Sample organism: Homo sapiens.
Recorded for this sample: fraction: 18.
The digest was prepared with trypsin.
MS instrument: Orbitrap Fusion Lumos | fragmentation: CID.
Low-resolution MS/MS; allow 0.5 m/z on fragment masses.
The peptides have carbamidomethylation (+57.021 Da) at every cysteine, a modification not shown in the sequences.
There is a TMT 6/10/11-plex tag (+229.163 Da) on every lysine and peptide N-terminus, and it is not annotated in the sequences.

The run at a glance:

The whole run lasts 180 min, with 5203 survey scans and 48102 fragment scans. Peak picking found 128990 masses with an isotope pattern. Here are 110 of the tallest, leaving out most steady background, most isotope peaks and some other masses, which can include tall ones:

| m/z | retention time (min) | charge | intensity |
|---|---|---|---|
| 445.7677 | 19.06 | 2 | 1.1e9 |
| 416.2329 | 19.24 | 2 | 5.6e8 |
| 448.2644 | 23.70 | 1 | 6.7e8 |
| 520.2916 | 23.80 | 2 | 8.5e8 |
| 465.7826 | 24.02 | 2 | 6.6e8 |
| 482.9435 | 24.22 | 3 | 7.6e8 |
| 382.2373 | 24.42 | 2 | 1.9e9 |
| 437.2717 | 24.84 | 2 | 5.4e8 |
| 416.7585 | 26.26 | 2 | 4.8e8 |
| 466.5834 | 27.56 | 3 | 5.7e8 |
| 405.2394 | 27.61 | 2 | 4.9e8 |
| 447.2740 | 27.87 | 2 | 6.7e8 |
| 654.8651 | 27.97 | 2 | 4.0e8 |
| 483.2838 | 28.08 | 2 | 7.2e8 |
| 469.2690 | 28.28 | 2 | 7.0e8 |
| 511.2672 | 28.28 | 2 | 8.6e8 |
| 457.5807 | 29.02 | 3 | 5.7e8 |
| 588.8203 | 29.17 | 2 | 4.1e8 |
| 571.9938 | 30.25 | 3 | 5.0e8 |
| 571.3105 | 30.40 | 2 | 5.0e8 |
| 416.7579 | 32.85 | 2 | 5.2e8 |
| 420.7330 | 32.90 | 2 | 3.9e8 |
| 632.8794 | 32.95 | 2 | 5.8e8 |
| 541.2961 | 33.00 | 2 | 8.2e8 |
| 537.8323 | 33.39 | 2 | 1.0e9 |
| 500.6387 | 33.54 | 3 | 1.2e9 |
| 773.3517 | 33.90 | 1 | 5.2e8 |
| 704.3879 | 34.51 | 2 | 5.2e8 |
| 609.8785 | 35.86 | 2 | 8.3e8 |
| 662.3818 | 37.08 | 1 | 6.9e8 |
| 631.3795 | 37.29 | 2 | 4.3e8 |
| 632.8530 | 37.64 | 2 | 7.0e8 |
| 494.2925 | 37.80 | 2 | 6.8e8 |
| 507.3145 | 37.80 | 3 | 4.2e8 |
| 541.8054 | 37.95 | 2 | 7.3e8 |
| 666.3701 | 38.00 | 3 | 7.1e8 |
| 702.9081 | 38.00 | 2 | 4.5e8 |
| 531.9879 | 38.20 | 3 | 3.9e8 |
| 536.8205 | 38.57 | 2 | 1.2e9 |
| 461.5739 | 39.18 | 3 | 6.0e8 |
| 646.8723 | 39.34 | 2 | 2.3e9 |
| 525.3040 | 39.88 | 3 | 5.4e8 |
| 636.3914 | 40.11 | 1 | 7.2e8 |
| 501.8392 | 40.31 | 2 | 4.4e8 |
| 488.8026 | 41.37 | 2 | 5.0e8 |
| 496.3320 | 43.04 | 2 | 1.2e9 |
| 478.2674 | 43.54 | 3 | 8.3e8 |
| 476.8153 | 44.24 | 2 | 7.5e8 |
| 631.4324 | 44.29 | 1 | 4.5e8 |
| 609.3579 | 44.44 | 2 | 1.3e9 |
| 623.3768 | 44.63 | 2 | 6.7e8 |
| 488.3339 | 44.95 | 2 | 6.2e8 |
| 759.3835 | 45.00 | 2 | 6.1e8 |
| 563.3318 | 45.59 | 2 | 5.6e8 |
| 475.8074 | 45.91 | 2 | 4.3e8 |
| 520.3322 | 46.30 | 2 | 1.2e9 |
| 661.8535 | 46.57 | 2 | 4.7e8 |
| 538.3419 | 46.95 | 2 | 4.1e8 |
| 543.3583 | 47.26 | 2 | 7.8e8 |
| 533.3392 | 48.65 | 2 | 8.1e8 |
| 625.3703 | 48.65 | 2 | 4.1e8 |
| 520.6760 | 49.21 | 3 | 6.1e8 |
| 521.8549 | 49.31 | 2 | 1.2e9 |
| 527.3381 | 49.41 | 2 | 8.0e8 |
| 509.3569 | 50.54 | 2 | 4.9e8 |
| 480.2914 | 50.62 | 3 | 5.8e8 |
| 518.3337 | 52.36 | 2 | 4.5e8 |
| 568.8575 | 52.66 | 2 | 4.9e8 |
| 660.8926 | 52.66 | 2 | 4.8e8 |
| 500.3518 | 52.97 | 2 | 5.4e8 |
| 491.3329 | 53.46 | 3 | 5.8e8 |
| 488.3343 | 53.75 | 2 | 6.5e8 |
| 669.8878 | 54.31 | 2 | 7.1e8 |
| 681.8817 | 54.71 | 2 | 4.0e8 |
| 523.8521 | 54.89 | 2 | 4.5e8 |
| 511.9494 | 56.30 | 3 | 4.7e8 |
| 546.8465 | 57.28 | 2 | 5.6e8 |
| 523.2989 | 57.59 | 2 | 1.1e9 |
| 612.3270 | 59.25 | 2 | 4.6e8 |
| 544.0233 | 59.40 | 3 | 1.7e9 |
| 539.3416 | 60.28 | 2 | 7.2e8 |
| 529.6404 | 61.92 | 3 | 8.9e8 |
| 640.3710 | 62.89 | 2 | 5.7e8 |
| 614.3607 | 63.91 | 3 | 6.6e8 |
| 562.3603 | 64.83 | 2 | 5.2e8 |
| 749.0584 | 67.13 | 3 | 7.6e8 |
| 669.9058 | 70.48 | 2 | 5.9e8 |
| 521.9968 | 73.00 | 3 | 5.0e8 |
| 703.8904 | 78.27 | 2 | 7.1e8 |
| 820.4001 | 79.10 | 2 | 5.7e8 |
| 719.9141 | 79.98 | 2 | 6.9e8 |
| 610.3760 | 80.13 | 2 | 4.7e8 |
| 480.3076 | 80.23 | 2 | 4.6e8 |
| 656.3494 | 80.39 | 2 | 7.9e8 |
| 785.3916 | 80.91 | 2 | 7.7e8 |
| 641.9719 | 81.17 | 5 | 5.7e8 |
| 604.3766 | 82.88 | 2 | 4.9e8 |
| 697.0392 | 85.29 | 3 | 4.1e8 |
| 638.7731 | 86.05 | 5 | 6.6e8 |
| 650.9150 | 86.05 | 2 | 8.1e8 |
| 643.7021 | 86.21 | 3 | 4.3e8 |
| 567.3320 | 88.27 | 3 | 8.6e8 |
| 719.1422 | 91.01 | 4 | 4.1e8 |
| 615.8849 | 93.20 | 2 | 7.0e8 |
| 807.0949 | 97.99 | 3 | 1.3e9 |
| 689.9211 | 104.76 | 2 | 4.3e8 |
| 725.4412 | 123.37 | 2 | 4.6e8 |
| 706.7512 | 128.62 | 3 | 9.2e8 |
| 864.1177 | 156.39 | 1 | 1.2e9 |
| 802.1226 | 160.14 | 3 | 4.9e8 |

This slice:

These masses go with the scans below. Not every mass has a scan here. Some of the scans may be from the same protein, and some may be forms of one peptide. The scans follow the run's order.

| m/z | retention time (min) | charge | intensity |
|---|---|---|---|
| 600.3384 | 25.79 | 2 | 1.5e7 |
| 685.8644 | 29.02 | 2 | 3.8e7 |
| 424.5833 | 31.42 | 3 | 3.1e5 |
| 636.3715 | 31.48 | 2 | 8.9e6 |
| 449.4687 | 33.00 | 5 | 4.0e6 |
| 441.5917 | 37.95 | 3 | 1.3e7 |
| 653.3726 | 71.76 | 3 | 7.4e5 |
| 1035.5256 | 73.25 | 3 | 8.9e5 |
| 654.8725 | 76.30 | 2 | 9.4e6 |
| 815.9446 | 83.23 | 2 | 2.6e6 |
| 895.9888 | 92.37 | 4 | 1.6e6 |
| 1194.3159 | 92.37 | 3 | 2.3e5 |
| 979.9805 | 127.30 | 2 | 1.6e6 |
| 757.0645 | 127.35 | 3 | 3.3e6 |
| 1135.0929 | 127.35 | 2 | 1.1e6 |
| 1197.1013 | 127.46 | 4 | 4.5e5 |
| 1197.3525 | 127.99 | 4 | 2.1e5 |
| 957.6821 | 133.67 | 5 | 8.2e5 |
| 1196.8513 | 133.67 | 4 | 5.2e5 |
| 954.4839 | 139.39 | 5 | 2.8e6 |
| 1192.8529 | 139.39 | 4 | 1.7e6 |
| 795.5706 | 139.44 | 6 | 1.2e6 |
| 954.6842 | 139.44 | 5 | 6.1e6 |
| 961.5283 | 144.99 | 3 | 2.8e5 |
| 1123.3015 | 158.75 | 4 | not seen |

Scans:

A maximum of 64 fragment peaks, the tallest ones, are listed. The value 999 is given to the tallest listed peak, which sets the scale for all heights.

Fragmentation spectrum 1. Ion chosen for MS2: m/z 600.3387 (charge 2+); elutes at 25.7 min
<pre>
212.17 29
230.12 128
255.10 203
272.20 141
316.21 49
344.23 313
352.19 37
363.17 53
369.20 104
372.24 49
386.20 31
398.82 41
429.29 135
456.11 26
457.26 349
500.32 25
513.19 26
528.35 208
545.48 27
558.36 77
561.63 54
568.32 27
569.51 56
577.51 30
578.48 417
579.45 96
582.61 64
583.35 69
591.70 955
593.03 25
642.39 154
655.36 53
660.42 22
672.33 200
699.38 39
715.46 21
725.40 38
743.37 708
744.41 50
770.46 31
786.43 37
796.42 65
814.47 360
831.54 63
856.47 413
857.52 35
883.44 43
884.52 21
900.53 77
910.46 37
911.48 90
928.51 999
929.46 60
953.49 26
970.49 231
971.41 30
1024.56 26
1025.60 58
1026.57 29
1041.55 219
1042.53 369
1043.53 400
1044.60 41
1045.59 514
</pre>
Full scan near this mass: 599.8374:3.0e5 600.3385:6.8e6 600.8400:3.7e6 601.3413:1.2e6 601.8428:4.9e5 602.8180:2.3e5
First choice: NLANTANPR
Estimated confidence: 0.99
Assignments:
- y(2), 272.20
- y(3), 386.20
- y(5), 558.36
- y(6), 672.33
- y(7), 743.37
- y(8), 856.47
- b(1), 344.23
- b(3), 528.35
- b(4), 642.39
- b(6), 814.47
- b(7), 928.51
- b(8), 1025.60
- y(2)-NH3, 255.10
- y(3)-NH3, 369.20
- y(6)-NH3, 655.36
- b(6)-H2O, 796.42
- b(7)-H2O, 910.46
- b(7)-NH3, 911.48
- a(1), 316.21
- a(2), 429.29
- a(3), 500.32
- a(5), 715.46
- a(6), 786.43
- a(7), 900.53
- y(4) or b(2), 457.26
- precursor-H2O²⁺, 591.70
- y(7) iso1, 744.41
- y(8) iso1, 857.52
- b(7) iso1, 929.46
- b(8) iso1, 1026.57

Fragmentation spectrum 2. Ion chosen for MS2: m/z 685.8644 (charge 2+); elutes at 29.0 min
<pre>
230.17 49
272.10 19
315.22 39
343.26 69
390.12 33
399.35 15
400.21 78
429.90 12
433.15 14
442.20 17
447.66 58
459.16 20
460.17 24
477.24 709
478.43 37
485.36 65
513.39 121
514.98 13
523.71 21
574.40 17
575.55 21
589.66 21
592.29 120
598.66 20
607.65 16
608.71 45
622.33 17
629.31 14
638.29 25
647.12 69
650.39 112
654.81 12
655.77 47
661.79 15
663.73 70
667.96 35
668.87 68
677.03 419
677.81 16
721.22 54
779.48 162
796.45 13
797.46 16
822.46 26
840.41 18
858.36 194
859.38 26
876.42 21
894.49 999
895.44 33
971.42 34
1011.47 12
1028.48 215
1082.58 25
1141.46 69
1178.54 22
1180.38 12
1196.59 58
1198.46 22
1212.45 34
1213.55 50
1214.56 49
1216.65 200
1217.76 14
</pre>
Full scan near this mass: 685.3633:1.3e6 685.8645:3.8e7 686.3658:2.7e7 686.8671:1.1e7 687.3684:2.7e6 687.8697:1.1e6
First choice: LGIHEDSTNR
Estimated confidence: 0.99
Assignments:
- y(3), 390.12
- y(4), 477.24
- y(5), 592.29
- y(6), 721.22
- y(7), 858.36
- y(8), 971.42
- y(9), 1028.48
- b(1), 343.26
- b(2), 400.21
- b(3), 513.39
- b(4), 650.39
- b(5), 779.48
- b(6), 894.49
- b(8), 1082.58
- b(9), 1196.59
- y(4)-NH3, 460.17
- y(7)-H2O, 840.41
- b(6)-H2O, 876.42
- b(9)-H2O, 1178.54
- a(1), 315.22
- a(3), 485.36
- precursor-H2O²⁺, 677.03
- y(4) iso1, 478.43
- y(7) iso1, 859.38
- b(6) iso1, 895.44

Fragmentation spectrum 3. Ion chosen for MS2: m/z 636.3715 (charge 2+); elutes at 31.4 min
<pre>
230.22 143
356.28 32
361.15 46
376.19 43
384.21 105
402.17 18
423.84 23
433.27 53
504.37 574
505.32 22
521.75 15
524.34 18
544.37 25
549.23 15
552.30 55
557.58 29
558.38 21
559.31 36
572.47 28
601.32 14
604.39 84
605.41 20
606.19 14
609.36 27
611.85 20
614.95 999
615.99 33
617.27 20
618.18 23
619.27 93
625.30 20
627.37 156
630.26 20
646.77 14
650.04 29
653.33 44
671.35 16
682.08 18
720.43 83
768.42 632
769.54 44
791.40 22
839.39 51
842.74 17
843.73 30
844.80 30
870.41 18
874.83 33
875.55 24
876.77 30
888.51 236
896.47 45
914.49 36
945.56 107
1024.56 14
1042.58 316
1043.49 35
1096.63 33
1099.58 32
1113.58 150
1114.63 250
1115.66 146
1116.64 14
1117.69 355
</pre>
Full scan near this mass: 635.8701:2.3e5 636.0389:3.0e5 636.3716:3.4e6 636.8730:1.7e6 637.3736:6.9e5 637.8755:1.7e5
First choice: PGPATDAGK
Estimated confidence: 0.99
Assignments:
- y(1), 376.19
- y(2), 433.27
- y(3), 504.37
- y(4), 619.27
- y(5), 720.43
- y(6), 791.40
- y(7), 888.51
- y(8), 945.56
- b(2), 384.21
- b(4), 552.30
- b(5), 653.33
- b(6), 768.42
- b(7), 839.39
- b(8), 896.47
- y(4)-H2O, 601.32
- y(7)-H2O, 870.41
- a(2), 356.28
- precursor-H2O²⁺, 627.37
- y(3) iso1, 505.32
- b(6) iso1, 769.54

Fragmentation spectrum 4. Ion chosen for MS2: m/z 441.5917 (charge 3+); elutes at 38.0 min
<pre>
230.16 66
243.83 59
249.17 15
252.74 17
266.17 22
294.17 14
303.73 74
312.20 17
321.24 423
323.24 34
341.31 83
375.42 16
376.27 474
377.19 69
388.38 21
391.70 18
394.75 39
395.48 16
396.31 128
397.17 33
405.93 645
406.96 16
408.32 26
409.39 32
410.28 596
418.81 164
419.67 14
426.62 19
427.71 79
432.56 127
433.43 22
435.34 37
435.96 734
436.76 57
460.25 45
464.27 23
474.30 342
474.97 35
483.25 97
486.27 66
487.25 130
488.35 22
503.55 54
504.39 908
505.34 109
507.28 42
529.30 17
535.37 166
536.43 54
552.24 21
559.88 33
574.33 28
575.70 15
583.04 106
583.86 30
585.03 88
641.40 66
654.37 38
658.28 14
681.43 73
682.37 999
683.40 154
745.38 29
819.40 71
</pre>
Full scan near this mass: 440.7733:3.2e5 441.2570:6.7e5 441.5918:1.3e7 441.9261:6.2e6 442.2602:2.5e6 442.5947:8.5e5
First choice: AYAFHQK
Estimated confidence: 0.99
Assignments:
- y(1), 376.27
- y(2), 504.39
- y(3), 641.40
- y(3)²⁺, 321.24
- y(4)²⁺, 394.75
- b(2), 464.27
- b(3), 535.37
- b(4), 682.37
- b(5), 819.40
- b(5)²⁺, 410.28
- b(6)²⁺, 474.30
- y(2)-NH3, 487.25
- a(3), 507.28
- precursor-H2O³⁺, 435.96
- y(1) iso1, 377.19
- y(2)-NH3 iso1, 488.35
- y(2) iso1, 505.34
- b(3) iso1, 536.43
- b(4) iso1, 683.40

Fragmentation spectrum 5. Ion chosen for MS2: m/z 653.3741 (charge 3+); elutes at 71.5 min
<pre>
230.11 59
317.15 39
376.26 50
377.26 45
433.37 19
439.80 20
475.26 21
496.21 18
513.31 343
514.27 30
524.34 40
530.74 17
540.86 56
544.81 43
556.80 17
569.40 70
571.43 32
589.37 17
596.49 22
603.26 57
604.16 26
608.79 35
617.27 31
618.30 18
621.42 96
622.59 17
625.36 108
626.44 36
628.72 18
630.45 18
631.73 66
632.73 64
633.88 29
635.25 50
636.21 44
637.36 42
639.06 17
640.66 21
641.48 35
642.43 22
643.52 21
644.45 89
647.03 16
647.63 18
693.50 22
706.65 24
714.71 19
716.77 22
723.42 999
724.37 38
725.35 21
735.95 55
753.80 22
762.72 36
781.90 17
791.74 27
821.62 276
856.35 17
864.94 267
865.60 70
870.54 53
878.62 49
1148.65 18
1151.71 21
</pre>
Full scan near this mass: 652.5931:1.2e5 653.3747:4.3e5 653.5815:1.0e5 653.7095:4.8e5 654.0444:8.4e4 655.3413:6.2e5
First choice: FTSQQGPIKPVSPN
Estimated confidence: 0.99
Assignments:
- y(2), 230.11
- y(3), 317.15
- y(5), 513.31
- y(6), 870.54
- y(8)²⁺, 540.86
- y(9)²⁺, 569.40
- b(4), 693.50
- b(6), 878.62
- b(8)²⁺, 544.81
- b(9)²⁺, 723.42
- b(11)²⁺, 821.62
- b(12)²⁺, 864.94
- y(10)-NH3²⁺, 625.36
- y(5) iso1, 514.27

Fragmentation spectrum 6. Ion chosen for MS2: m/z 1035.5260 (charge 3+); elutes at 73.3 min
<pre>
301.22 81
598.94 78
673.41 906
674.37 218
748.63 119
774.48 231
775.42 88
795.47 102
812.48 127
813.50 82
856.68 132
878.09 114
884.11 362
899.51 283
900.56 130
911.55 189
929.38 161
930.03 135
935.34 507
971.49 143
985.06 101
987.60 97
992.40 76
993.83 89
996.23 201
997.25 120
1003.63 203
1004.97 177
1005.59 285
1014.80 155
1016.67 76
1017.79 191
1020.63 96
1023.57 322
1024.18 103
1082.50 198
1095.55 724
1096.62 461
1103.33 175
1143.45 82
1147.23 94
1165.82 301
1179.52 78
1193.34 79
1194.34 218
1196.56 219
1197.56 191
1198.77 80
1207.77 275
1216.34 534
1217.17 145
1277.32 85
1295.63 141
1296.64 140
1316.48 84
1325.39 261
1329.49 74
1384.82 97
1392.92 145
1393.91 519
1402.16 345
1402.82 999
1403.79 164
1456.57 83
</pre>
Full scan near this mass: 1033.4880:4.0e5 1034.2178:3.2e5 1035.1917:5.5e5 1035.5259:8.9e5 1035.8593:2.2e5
First choice: APGPPYSPVPAESESLVNGNHTPQTATR via the M+1 peak
Estimated confidence: 0.90
Runners-up: APGPPYSPVPAESESLVN[+0.9840]GNHTPQTATR 0.05
Assignments, assuming the first:
- y(6), 673.41
- y(7), 774.48
- y(8), 911.55
- y(10), 1082.50
- y(11), 1196.56
- y(11)²⁺, 598.94
- y(12), 1295.63
- y(14)²⁺, 748.63
- y(16)²⁺, 856.68
- y(19)²⁺, 1004.97
- y(21)²⁺, 1103.33
- y(25)²⁺, 1325.39
- y(25)³⁺, 884.11
- y(27)²⁺, 1402.16
- y(27)³⁺, 935.34
- b(1), 301.22
- b(6), 812.48
- b(7), 899.51
- b(9), 1095.55
- b(12), 1392.92
- b(21)²⁺, 1165.82
- b(22)²⁺, 1216.34
- y(11)-NH3, 1179.52
- y(6) iso1, 674.37
- y(7) iso1, 775.42
- b(6) iso1, 813.50
- b(7) iso1, 900.56
- b(9) iso1, 1096.62
- y(11) iso1, 1197.56
- y(12) iso1, 1296.64

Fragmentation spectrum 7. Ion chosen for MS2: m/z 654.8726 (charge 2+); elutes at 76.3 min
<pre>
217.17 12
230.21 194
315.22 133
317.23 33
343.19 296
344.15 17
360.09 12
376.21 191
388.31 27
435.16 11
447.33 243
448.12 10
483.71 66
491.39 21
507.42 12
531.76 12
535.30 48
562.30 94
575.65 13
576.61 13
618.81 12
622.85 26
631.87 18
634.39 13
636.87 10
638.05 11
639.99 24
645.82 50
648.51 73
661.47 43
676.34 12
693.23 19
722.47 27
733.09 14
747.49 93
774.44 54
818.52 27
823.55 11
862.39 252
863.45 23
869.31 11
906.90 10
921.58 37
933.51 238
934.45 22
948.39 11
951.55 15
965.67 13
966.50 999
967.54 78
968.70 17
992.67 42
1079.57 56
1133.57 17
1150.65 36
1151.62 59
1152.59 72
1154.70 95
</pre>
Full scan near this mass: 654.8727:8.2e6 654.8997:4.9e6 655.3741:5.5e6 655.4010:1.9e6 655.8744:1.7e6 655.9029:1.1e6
First choice: IPFCDAK
Estimated confidence: 0.99
Assignments:
- y(1), 376.21
- y(2), 447.33
- y(3), 562.30
- y(4), 722.47
- y(6), 966.50
- y(6)²⁺, 483.71
- b(1), 343.19
- b(4), 747.49
- b(5), 862.39
- b(6), 933.51
- a(1), 315.22
- precursor-H2O²⁺, 645.82
- b(5) iso1, 863.45
- b(6) iso1, 934.45
- y(6) iso1, 967.54

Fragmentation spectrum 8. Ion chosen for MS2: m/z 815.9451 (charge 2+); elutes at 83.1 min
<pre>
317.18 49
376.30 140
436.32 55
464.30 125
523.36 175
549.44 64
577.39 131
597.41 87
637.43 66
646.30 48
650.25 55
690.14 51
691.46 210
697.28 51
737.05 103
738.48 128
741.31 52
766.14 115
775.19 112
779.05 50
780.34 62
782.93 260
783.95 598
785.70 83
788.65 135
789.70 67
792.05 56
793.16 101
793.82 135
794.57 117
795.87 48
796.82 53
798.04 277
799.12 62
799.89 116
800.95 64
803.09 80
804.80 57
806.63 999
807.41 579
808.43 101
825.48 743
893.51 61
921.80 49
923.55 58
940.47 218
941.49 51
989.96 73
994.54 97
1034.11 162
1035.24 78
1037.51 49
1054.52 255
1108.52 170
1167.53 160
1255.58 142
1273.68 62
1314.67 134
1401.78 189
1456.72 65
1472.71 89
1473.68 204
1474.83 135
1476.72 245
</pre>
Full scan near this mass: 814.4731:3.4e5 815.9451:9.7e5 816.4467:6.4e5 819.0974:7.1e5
First choice: SFLNDSTNFK
Estimated confidence: 0.99
Assignments:
- y(1), 376.30
- y(2), 523.36
- y(3), 637.43
- y(4), 738.48
- y(5), 825.48
- y(6), 940.47
- y(7), 1054.52
- y(8), 1167.53
- y(9), 1314.67
- b(1), 317.18
- b(2), 464.30
- b(3), 577.39
- b(4), 691.46
- b(6), 893.51
- b(7), 994.54
- b(8), 1108.52
- b(9), 1255.58
- y(6)-NH3, 923.55
- y(7)-NH3, 1037.51
- a(2), 436.32
- a(3), 549.44
- y(6) iso1, 941.49

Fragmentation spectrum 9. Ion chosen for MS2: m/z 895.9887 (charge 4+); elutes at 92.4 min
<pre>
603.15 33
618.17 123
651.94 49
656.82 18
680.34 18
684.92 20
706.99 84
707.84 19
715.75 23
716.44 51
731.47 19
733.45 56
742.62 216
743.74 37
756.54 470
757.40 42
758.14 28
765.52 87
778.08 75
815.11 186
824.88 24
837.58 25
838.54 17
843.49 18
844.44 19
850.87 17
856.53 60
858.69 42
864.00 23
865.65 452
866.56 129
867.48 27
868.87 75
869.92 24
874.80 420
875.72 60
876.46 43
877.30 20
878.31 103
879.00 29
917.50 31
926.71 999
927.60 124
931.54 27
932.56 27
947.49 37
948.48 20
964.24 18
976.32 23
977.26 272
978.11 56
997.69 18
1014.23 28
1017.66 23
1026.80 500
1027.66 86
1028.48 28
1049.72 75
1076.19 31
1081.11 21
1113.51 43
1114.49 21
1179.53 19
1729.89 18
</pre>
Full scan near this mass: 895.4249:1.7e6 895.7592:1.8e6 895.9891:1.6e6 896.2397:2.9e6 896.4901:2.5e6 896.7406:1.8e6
First choice: YGPGEPSPVSETVVTPEAAPEKNPVDVK
Estimated confidence: 0.90
Assignments:
- y(9)²⁺, 742.62
- y(10)²⁺, 778.08
- y(12)²⁺, 878.31
- y(13)²⁺, 926.71
- y(14)²⁺, 977.26
- y(14)³⁺, 651.94
- y(15)²⁺, 1026.80
- y(16)²⁺, 1076.19
- b(5), 733.45
- b(7), 917.50
- b(9), 1113.51
- b(13)²⁺, 765.52
- b(14)²⁺, 815.11
- b(15), 1729.89
- b(15)²⁺, 865.65
- b(19)²⁺, 1049.72
- y(15)-H2O²⁺, 1017.66
- b(9) iso1, 1114.49

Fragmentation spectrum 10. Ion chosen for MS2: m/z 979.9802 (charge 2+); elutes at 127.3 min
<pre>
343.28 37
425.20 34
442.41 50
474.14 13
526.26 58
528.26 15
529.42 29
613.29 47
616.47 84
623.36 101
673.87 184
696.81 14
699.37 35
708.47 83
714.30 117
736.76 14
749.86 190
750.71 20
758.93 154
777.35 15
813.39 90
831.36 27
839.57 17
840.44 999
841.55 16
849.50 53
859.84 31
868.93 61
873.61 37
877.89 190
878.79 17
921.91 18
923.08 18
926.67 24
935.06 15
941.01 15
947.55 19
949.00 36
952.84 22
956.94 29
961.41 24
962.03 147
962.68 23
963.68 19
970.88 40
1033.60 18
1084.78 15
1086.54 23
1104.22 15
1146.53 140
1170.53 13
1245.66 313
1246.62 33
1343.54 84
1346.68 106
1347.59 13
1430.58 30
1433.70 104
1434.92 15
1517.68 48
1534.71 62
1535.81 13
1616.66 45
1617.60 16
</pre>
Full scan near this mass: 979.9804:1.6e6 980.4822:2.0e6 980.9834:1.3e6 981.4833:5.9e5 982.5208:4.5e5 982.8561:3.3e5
First choice: LVSSPCCIVTSTYGW
Estimated confidence: 0.99
Assignments:
- y(3), 425.20
- y(4), 526.26
- y(5), 613.29
- y(6), 714.30
- y(7), 813.39
- y(9), 1086.54
- y(11), 1343.54
- y(12), 1430.58
- y(13), 1517.68
- y(14), 1616.66
- b(1), 343.28
- b(2), 442.41
- b(3), 529.42
- b(4), 616.47
- b(6), 873.61
- b(8), 1146.53
- b(9), 1245.66
- b(10), 1346.68
- b(11), 1433.70
- b(12), 1534.71
- precursor-H2O²⁺, 970.88
- b(10) iso1, 1347.59
- b(12) iso1, 1535.81
- y(14) iso1, 1617.60

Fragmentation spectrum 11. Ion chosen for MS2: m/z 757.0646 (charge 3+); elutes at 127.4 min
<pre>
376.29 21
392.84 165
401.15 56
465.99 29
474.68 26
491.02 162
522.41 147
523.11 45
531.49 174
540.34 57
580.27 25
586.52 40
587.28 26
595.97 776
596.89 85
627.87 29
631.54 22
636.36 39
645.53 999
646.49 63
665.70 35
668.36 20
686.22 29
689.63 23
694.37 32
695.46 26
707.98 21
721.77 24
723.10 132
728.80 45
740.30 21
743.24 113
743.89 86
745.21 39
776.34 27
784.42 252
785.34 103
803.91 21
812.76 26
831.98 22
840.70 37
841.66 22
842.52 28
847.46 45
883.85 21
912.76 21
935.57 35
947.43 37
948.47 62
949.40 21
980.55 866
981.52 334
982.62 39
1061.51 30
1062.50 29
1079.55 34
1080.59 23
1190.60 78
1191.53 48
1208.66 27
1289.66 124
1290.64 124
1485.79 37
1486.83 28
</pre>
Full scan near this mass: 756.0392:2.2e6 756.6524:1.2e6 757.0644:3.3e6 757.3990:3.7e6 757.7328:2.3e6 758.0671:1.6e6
First choice: SWSWATLEVPVPTGQPER
Estimated confidence: 0.99
Assignments:
- y(3), 401.15
- y(7), 784.42
- y(7)²⁺, 392.84
- y(9), 980.55
- y(9)²⁺, 491.02
- y(10), 1079.55
- y(10)²⁺, 540.34
- y(11), 1208.66
- b(4), 776.34
- b(5), 847.46
- b(6), 948.47
- b(7), 1061.51
- b(8), 1190.60
- b(9), 1289.66
- b(9)²⁺, 645.53
- b(11), 1485.79
- b(11)²⁺, 743.24
- b(13)²⁺, 842.52
- b(9)-H2O²⁺, 636.36
- y(10)-H2O²⁺ or b(7)²⁺, 531.49
- b(8)²⁺ or y(11)-H2O²⁺, 595.97
- y(7) iso1, 785.34
- b(6) iso1, 949.40
- y(9) iso1, 981.52
- y(10) iso1, 1080.59
- b(8) iso1, 1191.53
- b(9) iso1, 1290.64
- b(11) iso1, 1486.83

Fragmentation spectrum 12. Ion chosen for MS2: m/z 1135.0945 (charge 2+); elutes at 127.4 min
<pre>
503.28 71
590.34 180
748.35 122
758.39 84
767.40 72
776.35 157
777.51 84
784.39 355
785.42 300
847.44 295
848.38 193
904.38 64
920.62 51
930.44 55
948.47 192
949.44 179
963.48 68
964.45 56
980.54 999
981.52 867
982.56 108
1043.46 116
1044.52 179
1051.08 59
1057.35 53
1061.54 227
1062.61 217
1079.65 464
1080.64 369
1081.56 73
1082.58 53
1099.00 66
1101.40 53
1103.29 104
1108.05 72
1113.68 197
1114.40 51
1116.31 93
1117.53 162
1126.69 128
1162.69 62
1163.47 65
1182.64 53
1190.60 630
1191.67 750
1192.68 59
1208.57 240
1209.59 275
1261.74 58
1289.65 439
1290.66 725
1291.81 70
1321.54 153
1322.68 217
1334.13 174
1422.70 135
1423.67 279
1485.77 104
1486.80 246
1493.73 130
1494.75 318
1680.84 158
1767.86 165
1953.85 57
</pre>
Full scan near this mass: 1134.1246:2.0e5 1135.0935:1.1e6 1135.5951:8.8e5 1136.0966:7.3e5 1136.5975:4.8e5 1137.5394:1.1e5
Same neutral mass as scan 11, at another charge and at about the same time. Shared peaks include that scan's b(7), b(8), b(9), b(11), y(7), y(9), y(10) and y(11).
First choice: SWSWATLEVPVPTGQPER
Estimated confidence: 0.99
Assignments:
- y(7), 784.39
- y(9), 980.54
- y(10), 1079.65
- y(11), 1208.57
- y(13), 1422.70
- y(14), 1493.73
- b(2), 503.28
- b(3), 590.34
- b(4), 776.35
- b(5), 847.44
- b(6), 948.47
- b(7), 1061.54
- b(8), 1190.60
- b(9), 1289.65
- b(11), 1485.77
- y(7)-NH3, 767.40
- y(9)-NH3, 963.48
- b(4)-H2O, 758.39
- b(6)-H2O, 930.44
- b(7)-H2O, 1043.46
- b(7)-NH3, 1044.52
- a(4), 748.35
- a(6), 920.62
- a(8), 1162.69
- a(9), 1261.74
- b(4) iso1, 777.51
- b(5) iso1, 848.38
- y(10) iso1, 1080.64

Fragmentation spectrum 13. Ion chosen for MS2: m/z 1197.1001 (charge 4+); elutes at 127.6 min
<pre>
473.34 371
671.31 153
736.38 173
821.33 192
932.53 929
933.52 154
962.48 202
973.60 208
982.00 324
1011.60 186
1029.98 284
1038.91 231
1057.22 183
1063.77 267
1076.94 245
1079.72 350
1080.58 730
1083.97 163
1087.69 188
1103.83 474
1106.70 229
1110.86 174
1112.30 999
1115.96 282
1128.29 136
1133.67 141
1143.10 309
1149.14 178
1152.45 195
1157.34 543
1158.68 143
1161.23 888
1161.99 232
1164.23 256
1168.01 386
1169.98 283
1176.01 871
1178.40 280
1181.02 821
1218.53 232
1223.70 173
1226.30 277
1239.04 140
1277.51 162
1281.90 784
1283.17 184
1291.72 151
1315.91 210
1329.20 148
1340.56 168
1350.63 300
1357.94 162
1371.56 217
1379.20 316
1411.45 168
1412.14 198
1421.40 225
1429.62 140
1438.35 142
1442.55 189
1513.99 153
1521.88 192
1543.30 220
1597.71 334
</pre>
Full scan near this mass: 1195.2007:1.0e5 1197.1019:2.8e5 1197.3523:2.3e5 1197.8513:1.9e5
First choice: YITEPEMVFEEHEVNEDIQPM[+15.9949]TAFESEKEIELPK via the M+1 peak
Estimated confidence: 0.85
Runners-up: other 0.15
Assignments:
- y(2), 473.34
- y(14)²⁺, 1063.77
- y(15)²⁺, 1112.30
- y(20)²⁺, 1412.14
- y(30)³⁺, 1350.63
- b(4), 736.38
- b(6), 962.48
- b(11), 1597.71
- b(13)²⁺, 932.53
- b(14)²⁺, 982.00
- b(15)²⁺, 1038.91
- b(16)²⁺, 1103.83
- b(17)²⁺, 1161.23
- b(19)²⁺, 1281.90
- b(32)³⁺, 1438.35

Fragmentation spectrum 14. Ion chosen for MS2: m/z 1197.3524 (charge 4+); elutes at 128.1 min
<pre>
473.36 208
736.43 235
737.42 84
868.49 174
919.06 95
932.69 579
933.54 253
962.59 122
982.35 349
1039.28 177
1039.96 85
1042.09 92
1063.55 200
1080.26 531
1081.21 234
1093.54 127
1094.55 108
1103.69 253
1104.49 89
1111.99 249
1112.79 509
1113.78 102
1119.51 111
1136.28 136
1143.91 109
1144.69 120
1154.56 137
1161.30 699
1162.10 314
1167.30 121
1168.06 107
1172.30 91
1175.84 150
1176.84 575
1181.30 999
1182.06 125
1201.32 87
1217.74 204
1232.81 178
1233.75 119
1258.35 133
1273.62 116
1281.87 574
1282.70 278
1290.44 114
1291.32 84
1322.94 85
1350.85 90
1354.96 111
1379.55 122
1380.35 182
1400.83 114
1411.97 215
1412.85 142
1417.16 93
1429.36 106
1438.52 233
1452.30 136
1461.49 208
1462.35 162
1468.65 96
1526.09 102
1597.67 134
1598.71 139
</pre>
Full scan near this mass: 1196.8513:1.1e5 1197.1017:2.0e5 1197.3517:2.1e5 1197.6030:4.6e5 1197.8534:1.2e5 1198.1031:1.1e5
First choice: YITEPEMVFEEHEVNEDIQPM[+15.9949]TAFESEKEIELPK via the M+2 peak
Estimated confidence: 0.85
Runners-up: other 0.15
Assignments:
- y(2), 473.36
- y(17)²⁺, 1232.81
- y(18)²⁺, 1290.44
- y(19)²⁺, 1354.96
- y(20)²⁺, 1411.97
- y(21)²⁺, 1461.49
- y(22)²⁺, 1526.09
- b(4), 736.43
- b(6), 962.59
- b(7), 1093.54
- b(10), 1468.65
- b(11), 1597.67
- b(13)²⁺, 932.69
- b(14)²⁺, 982.35
- b(15)²⁺, 1039.28
- b(16)²⁺, 1103.69
- b(17)²⁺, 1161.30
- b(18)²⁺, 1217.74
- b(19)²⁺, 1281.87
- y(23)³⁺ or y(14)²⁺, 1063.55
- b(4) iso1, 737.42
- b(7) iso1, 1094.55
- b(11) iso1, 1598.71

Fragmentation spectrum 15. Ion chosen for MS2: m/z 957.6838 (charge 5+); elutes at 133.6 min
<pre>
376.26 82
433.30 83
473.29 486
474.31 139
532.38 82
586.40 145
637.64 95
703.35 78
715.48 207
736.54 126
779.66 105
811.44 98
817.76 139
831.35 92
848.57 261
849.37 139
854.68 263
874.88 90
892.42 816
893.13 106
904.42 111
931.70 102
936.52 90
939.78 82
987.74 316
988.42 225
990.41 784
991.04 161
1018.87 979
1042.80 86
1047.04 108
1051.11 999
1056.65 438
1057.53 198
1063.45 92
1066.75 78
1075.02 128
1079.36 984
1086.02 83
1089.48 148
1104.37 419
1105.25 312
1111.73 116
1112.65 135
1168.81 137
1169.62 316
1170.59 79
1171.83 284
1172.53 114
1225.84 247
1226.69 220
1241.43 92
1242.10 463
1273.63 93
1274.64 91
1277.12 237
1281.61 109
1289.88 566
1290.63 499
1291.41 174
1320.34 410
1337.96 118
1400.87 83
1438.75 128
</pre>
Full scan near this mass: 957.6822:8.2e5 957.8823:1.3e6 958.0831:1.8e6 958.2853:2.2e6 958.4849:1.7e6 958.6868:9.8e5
First choice: YITEPEM[+15.9949]VFEEHEVNEDIQPMTAFESEKEIELPK
Estimated confidence: 0.90
Assignments:
- y(1), 376.26
- y(2), 473.29
- y(3), 586.40
- y(4), 715.48
- y(15)²⁺, 1104.37
- b(4), 736.54
- b(15)²⁺, 1047.04
- b(16)²⁺, 1111.73
- b(18)²⁺, 1225.84
- b(19)²⁺, 1289.88
- b(14)²⁺ or y(13)²⁺, 990.41
- y(2) iso1, 474.31

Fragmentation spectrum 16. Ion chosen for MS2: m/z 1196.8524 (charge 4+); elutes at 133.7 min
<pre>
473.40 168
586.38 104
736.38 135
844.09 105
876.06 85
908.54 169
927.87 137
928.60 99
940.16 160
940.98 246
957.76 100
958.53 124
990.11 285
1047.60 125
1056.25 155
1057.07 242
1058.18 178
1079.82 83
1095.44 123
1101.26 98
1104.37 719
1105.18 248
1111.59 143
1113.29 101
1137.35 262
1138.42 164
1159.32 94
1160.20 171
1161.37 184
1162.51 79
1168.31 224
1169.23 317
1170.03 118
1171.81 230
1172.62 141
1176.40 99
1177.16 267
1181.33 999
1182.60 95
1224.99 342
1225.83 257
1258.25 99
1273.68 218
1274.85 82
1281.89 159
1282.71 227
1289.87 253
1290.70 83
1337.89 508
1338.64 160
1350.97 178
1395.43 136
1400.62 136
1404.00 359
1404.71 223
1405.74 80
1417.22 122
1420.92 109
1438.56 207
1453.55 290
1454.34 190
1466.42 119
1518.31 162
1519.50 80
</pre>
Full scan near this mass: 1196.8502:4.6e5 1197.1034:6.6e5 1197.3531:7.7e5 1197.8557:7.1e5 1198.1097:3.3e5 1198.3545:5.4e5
Same neutral mass as scan 15, in a different charge state and at about the same time. Shared peaks include that scan's b(4), b(16)²⁺, b(19)²⁺, y(2), y(3) and y(15)²⁺.
First choice: YITEPEM[+15.9949]VFEEHEVNEDIQPMTAFESEKEIELPK
Estimated confidence: 0.98
Assignments:
- y(2), 473.40
- y(3), 586.38
- y(6), 957.76
- y(15)²⁺, 1104.37
- y(16)²⁺, 1168.31
- y(17)²⁺, 1224.99
- y(21)²⁺, 1453.55
- b(4), 736.38
- b(12)²⁺, 876.06
- b(16)²⁺, 1111.59
- b(17)²⁺, 1169.23
- b(19)²⁺, 1289.87
- b(31)³⁺, 1400.62
- b(17)-H2O²⁺, 1160.20
- b(14)²⁺ or y(13)²⁺, 990.11
- b(20)²⁺ or y(19)-H2O²⁺, 1337.89
- y(20)²⁺ or b(21)²⁺, 1404.00

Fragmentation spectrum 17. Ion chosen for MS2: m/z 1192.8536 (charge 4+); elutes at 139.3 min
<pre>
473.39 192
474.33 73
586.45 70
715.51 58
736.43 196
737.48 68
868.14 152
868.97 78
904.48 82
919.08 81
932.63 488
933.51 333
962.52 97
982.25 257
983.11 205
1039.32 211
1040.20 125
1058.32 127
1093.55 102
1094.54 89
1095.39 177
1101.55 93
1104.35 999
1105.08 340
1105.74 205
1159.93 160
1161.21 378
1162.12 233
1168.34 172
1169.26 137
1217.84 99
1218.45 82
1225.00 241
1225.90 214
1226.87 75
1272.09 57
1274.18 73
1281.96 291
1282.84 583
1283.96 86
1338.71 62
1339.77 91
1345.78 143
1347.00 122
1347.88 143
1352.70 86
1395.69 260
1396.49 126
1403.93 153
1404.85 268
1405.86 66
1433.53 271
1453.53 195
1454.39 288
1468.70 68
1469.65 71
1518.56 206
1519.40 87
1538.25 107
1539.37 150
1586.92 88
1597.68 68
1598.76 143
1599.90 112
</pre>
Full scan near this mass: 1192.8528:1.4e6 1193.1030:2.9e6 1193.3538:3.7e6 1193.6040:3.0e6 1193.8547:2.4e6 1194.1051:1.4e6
Relative to scan 16, the neutral mass is about 16.00 Da lighter. The peaks in common include that scan's b(4), y(2), y(3), y(15)²⁺, y(16)²⁺, y(17)²⁺ and y(21)²⁺. Shifted by that mass, divided by the ion's charge: that scan's b(12)²⁺ to 868.14, b(17)²⁺ to 1161.21.
First choice: YITEPEMVFEEHEVNEDIQPMTAFESEKEIELPK
Estimated confidence: 0.99
Assignments:
- y(2), 473.39
- y(3), 586.45
- y(4), 715.51
- y(15)²⁺, 1104.35
- y(16)²⁺, 1168.34
- y(17)²⁺, 1225.00
- y(20)²⁺, 1403.93
- y(21)²⁺, 1453.53
- b(4), 736.43
- b(6), 962.52
- b(7), 1093.55
- b(9), 1339.77
- b(10), 1468.70
- b(11), 1597.68
- b(12)²⁺, 868.14
- b(13)²⁺, 932.63
- b(14)²⁺, 982.25
- b(15)²⁺, 1039.32
- b(17)²⁺, 1161.21
- b(18)²⁺, 1217.84
- b(21)²⁺, 1395.69
- b(19)²⁺ or y(18)²⁺, 1281.96
- y(2) iso1, 474.33
- b(4) iso1, 737.48
- b(7) iso1, 1094.54
- b(10) iso1, 1469.65

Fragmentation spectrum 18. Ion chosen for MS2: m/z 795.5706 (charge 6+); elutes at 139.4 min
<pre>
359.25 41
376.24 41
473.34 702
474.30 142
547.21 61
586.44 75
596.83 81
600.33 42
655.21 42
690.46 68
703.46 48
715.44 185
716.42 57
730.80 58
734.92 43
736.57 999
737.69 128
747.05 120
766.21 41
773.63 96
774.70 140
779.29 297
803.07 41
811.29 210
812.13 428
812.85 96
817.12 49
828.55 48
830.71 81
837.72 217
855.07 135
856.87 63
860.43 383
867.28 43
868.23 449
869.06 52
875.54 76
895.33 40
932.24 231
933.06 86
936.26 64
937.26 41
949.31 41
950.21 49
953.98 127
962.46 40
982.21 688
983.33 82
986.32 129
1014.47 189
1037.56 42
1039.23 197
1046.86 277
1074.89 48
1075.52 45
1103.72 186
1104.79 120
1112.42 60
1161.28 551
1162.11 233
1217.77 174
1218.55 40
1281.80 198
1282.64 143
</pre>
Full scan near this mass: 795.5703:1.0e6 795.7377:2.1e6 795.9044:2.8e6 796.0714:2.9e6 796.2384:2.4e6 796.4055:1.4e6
The same neutral mass as scan 17, at another charge and at about the same time. Recurring here: that scan's b(12)²⁺, b(14)²⁺, b(15)²⁺, b(17)²⁺, b(18)²⁺, y(2), y(3) and y(4).
First choice: YITEPEMVFEEHEVNEDIQPMTAFESEKEIELPK
Estimated confidence: 0.99
Assignments:
- y(1), 376.24
- y(2), 473.34
- y(3), 586.44
- y(4), 715.44
- y(5), 828.55
- y(9)²⁺, 766.21
- y(10)²⁺, 830.71
- b(4), 736.57
- b(6), 962.46
- b(8)²⁺, 596.83
- b(12)²⁺, 868.23
- b(14)²⁺, 982.21
- b(15)²⁺, 1039.23
- b(16)²⁺, 1103.72
- b(17)²⁺, 1161.28
- b(18)²⁺, 1217.77
- b(19)²⁺, 1281.80
- y(1)-NH3, 359.25
- b(7)-H2O, 1075.52
- y(2) iso1, 474.30
- y(4) iso1, 716.42
- b(4) iso1, 737.69

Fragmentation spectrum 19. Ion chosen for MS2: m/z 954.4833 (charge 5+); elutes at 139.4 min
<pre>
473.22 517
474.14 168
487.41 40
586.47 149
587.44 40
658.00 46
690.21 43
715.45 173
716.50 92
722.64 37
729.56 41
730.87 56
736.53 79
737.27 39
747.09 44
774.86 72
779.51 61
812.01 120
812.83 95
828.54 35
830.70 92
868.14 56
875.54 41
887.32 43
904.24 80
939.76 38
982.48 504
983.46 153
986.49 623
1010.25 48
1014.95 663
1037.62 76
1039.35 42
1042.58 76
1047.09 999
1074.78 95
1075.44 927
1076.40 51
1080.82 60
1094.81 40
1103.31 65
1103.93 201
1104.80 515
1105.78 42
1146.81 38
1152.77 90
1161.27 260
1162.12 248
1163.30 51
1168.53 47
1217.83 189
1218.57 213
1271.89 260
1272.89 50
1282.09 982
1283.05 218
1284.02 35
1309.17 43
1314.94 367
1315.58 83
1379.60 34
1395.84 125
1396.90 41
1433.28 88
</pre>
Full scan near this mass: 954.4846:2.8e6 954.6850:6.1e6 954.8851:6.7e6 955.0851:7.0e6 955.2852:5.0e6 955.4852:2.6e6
The same neutral mass as scan 18, in a different charge state and at about the same time. Shared peaks include that scan's b(12)²⁺, b(17)²⁺, b(18)²⁺, y(2), y(3), y(4), y(5) and y(10)²⁺.
First choice: YITEPEMVFEEHEVNEDIQPMTAFESEKEIELPK
Estimated confidence: 0.99
Assignments:
- y(2), 473.22
- y(3), 586.47
- y(4), 715.45
- y(5), 828.54
- y(7), 1314.94
- y(7)²⁺, 658.00
- y(8)²⁺, 722.64
- y(10)²⁺, 830.70
- y(11)²⁺, 904.24
- b(4), 736.53
- b(12)²⁺, 868.14
- b(17)²⁺, 1161.27
- b(18)²⁺, 1217.83
- b(21)²⁺, 1395.84
- b(7)-H2O, 1075.44
- b(16)²⁺ or y(15)²⁺, 1103.93
- y(18)²⁺ or b(19)²⁺, 1282.09
- y(2) iso1, 474.14
- y(3) iso1, 587.44
- y(4) iso1, 716.50
- b(7)-H2O iso1, 1076.40

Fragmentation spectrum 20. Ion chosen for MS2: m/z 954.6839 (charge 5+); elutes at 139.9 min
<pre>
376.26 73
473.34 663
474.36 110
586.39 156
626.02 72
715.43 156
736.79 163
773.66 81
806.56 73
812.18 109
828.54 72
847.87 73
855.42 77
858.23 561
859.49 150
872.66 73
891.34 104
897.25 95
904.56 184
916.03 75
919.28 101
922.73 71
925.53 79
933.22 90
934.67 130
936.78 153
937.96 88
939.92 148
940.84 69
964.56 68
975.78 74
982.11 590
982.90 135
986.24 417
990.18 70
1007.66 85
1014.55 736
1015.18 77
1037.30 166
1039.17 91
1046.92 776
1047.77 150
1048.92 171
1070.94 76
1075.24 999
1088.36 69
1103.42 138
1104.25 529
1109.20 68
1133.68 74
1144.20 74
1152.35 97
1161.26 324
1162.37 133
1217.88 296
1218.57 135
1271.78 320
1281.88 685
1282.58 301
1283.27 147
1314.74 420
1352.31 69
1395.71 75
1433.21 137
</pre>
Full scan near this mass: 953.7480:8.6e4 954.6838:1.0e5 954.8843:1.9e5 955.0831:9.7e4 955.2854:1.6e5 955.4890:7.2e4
First choice: YITEPEMVFEEHEVNEDIQPMTAFESEKEIELPK via the M+1 peak
Estimated confidence: 0.90
Assignments:
- y(1), 376.26
- y(2), 473.34
- y(3), 586.39
- y(4), 715.43
- y(5), 828.54
- y(7), 1314.74
- y(13)²⁺, 990.18
- y(15)²⁺, 1104.25
- y(18)²⁺, 1282.58
- y(18)³⁺, 855.42
- y(25)³⁺, 1144.20
- b(14)²⁺, 982.11
- b(15)²⁺, 1039.17
- b(16)²⁺, 1103.42
- b(17)²⁺, 1161.26
- b(18)²⁺, 1217.88
- b(19)²⁺, 1281.88
- b(21)²⁺, 1395.71
- y(2) iso1, 474.36

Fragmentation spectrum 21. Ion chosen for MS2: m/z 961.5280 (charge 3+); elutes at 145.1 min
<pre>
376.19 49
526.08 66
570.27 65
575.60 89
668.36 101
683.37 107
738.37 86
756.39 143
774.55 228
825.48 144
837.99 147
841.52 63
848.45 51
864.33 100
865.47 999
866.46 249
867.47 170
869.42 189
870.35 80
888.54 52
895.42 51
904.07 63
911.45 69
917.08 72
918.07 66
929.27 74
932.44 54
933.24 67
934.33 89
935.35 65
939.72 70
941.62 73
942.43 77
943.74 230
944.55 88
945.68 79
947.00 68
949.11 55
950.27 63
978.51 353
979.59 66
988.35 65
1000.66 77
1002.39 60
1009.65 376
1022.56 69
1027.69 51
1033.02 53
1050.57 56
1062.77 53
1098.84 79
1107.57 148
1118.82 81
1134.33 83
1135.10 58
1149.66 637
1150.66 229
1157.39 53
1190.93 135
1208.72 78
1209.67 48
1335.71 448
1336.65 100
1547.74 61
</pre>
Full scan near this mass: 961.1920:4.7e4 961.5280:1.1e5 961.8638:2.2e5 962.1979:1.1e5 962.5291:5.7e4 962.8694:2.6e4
First choice: ILGTPNPQVWPELTELPDYNK
Estimated confidence: 0.99
Assignments:
- y(1), 376.19
- y(5), 865.47
- y(6), 978.51
- y(7), 1107.57
- y(8), 1208.72
- y(11), 1547.74
- y(11)²⁺, 774.55
- y(13)²⁺, 917.08
- b(6), 825.48
- b(8), 1050.57
- b(9), 1149.66
- b(9)²⁺, 575.60
- b(10), 1335.71
- b(10)²⁺, 668.36
- b(13)²⁺, 837.99
- b(14)²⁺, 888.54
- b(16)²⁺, 1009.65
- y(5)-NH3, 848.45
- b(16)-H2O²⁺, 1000.66
- a(5), 683.37
- a(8), 1022.56
- y(5) iso1, 866.46
- y(6) iso1, 979.59
- b(9) iso1, 1150.66
- y(8) iso1, 1209.67
- b(10) iso1, 1336.65

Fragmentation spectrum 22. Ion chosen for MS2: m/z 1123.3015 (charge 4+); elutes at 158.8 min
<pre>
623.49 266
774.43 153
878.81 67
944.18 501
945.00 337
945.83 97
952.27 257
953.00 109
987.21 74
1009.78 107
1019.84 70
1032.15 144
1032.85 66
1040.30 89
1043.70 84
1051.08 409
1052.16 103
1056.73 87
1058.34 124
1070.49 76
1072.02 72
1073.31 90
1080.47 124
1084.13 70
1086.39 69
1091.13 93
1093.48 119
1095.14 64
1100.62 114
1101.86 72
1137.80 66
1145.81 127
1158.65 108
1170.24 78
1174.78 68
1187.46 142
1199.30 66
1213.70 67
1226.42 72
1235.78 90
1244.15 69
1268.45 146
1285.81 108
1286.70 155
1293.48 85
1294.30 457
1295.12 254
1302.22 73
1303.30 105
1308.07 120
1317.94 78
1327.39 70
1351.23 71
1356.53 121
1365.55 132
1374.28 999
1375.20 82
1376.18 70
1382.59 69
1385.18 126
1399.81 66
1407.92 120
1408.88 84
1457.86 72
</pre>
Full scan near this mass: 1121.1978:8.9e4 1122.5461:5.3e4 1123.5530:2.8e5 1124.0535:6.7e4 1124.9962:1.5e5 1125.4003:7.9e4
First choice: LEEEVDDVFLIRAQGLPWSCTMEDVLNFFSDCRIR via the M+1 peak
Estimated confidence: 0.50
Runners-up: other 0.50
Assignments:
- y(7), 953.00
- y(10), 1327.39
- y(21)²⁺, 1302.22
- b(6), 944.18
- b(20)²⁺, 1294.30
- b(6) iso1, 945.00

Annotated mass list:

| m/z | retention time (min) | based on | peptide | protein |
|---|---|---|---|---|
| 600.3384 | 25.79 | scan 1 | NLANTANPR | CTTNBP2NL |
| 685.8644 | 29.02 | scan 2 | LGIHEDSTNR | HSP90AB1 |
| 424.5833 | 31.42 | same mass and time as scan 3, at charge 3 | PGPATDAGK | SCD5 |
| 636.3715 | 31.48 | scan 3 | PGPATDAGK | SCD5 |
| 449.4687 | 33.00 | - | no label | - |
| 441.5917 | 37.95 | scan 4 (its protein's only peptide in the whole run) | AYAFHQK | SH2D4A (rests on one peptide) |
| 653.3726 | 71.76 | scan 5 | FTSQQGPIKPVSPN | CTTNBP2NL |
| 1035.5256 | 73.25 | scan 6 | APGPPYSPVPAESESLVNGNHTPQTATR via the M+1 peak | PHLDB1 |
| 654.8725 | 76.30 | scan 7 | IPFCDAK | SCD5 |
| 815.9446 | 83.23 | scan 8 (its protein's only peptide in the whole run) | SFLNDSTNFK | DCUN1D4 (rests on one peptide) |
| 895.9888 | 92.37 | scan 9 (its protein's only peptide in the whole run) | YGPGEPSPVSETVVTPEAAPEKNPVDVK | L1CAM (rests on one peptide) |
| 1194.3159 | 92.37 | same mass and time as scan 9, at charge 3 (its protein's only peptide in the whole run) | YGPGEPSPVSETVVTPEAAPEKNPVDVK | L1CAM (rests on one peptide) |
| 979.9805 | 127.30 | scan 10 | LVSSPCCIVTSTYGW | HSP90AB1 (or a close relative) |
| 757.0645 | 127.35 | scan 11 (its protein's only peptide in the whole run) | SWSWATLEVPVPTGQPER | LPIN3 (rests on one peptide) |
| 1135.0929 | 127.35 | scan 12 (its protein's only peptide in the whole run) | SWSWATLEVPVPTGQPER | LPIN3 (rests on one peptide) |
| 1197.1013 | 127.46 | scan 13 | YITEPEMVFEEHEVNEDIQPM[+15.9949]TAFESEKEIELPK via the M+1 peak | GRSF1 |
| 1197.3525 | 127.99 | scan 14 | YITEPEMVFEEHEVNEDIQPM[+15.9949]TAFESEKEIELPK via the M+2 peak | GRSF1 |
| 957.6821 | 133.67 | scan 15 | YITEPEM[+15.9949]VFEEHEVNEDIQPMTAFESEKEIELPK | GRSF1 |
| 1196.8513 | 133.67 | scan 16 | YITEPEM[+15.9949]VFEEHEVNEDIQPMTAFESEKEIELPK | GRSF1 |
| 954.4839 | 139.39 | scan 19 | YITEPEMVFEEHEVNEDIQPMTAFESEKEIELPK | GRSF1 |
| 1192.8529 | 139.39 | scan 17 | YITEPEMVFEEHEVNEDIQPMTAFESEKEIELPK | GRSF1 |
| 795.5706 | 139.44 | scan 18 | YITEPEMVFEEHEVNEDIQPMTAFESEKEIELPK | GRSF1 |
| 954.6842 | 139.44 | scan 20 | YITEPEMVFEEHEVNEDIQPMTAFESEKEIELPK via the M+1 peak | GRSF1 |
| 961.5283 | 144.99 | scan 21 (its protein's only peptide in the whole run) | ILGTPNPQVWPELTELPDYNK | CDK20 (rests on one peptide) |
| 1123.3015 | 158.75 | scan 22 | LEEEVDDVFLIRAQGLPWSCTMEDVLNFFSDCRIR via the M+1 peak (only a guess) | GRSF1, if the peptide is right |

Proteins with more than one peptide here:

- Scans 1 and 5: 2 peptides of CTTNBP2 N-terminal-like protein (CTTNBP2NL, Q9P2B4). These scans cover residues 512-525 and 535-543 of its 639 residues.
- Scans 2 and 10: 2 peptides of Heat shock protein HSP 90-beta (HSP90AB1, P08238). These scans cover residues 439-448 and 584-598 of its 724 residues. 1 of the peptides could also come from a close relative.
- Scans 3 and 7: 2 peptides of Stearoyl-CoA desaturase 5 (SCD5, Q86SK9). These scans cover residues 2-17 of its 330 residues.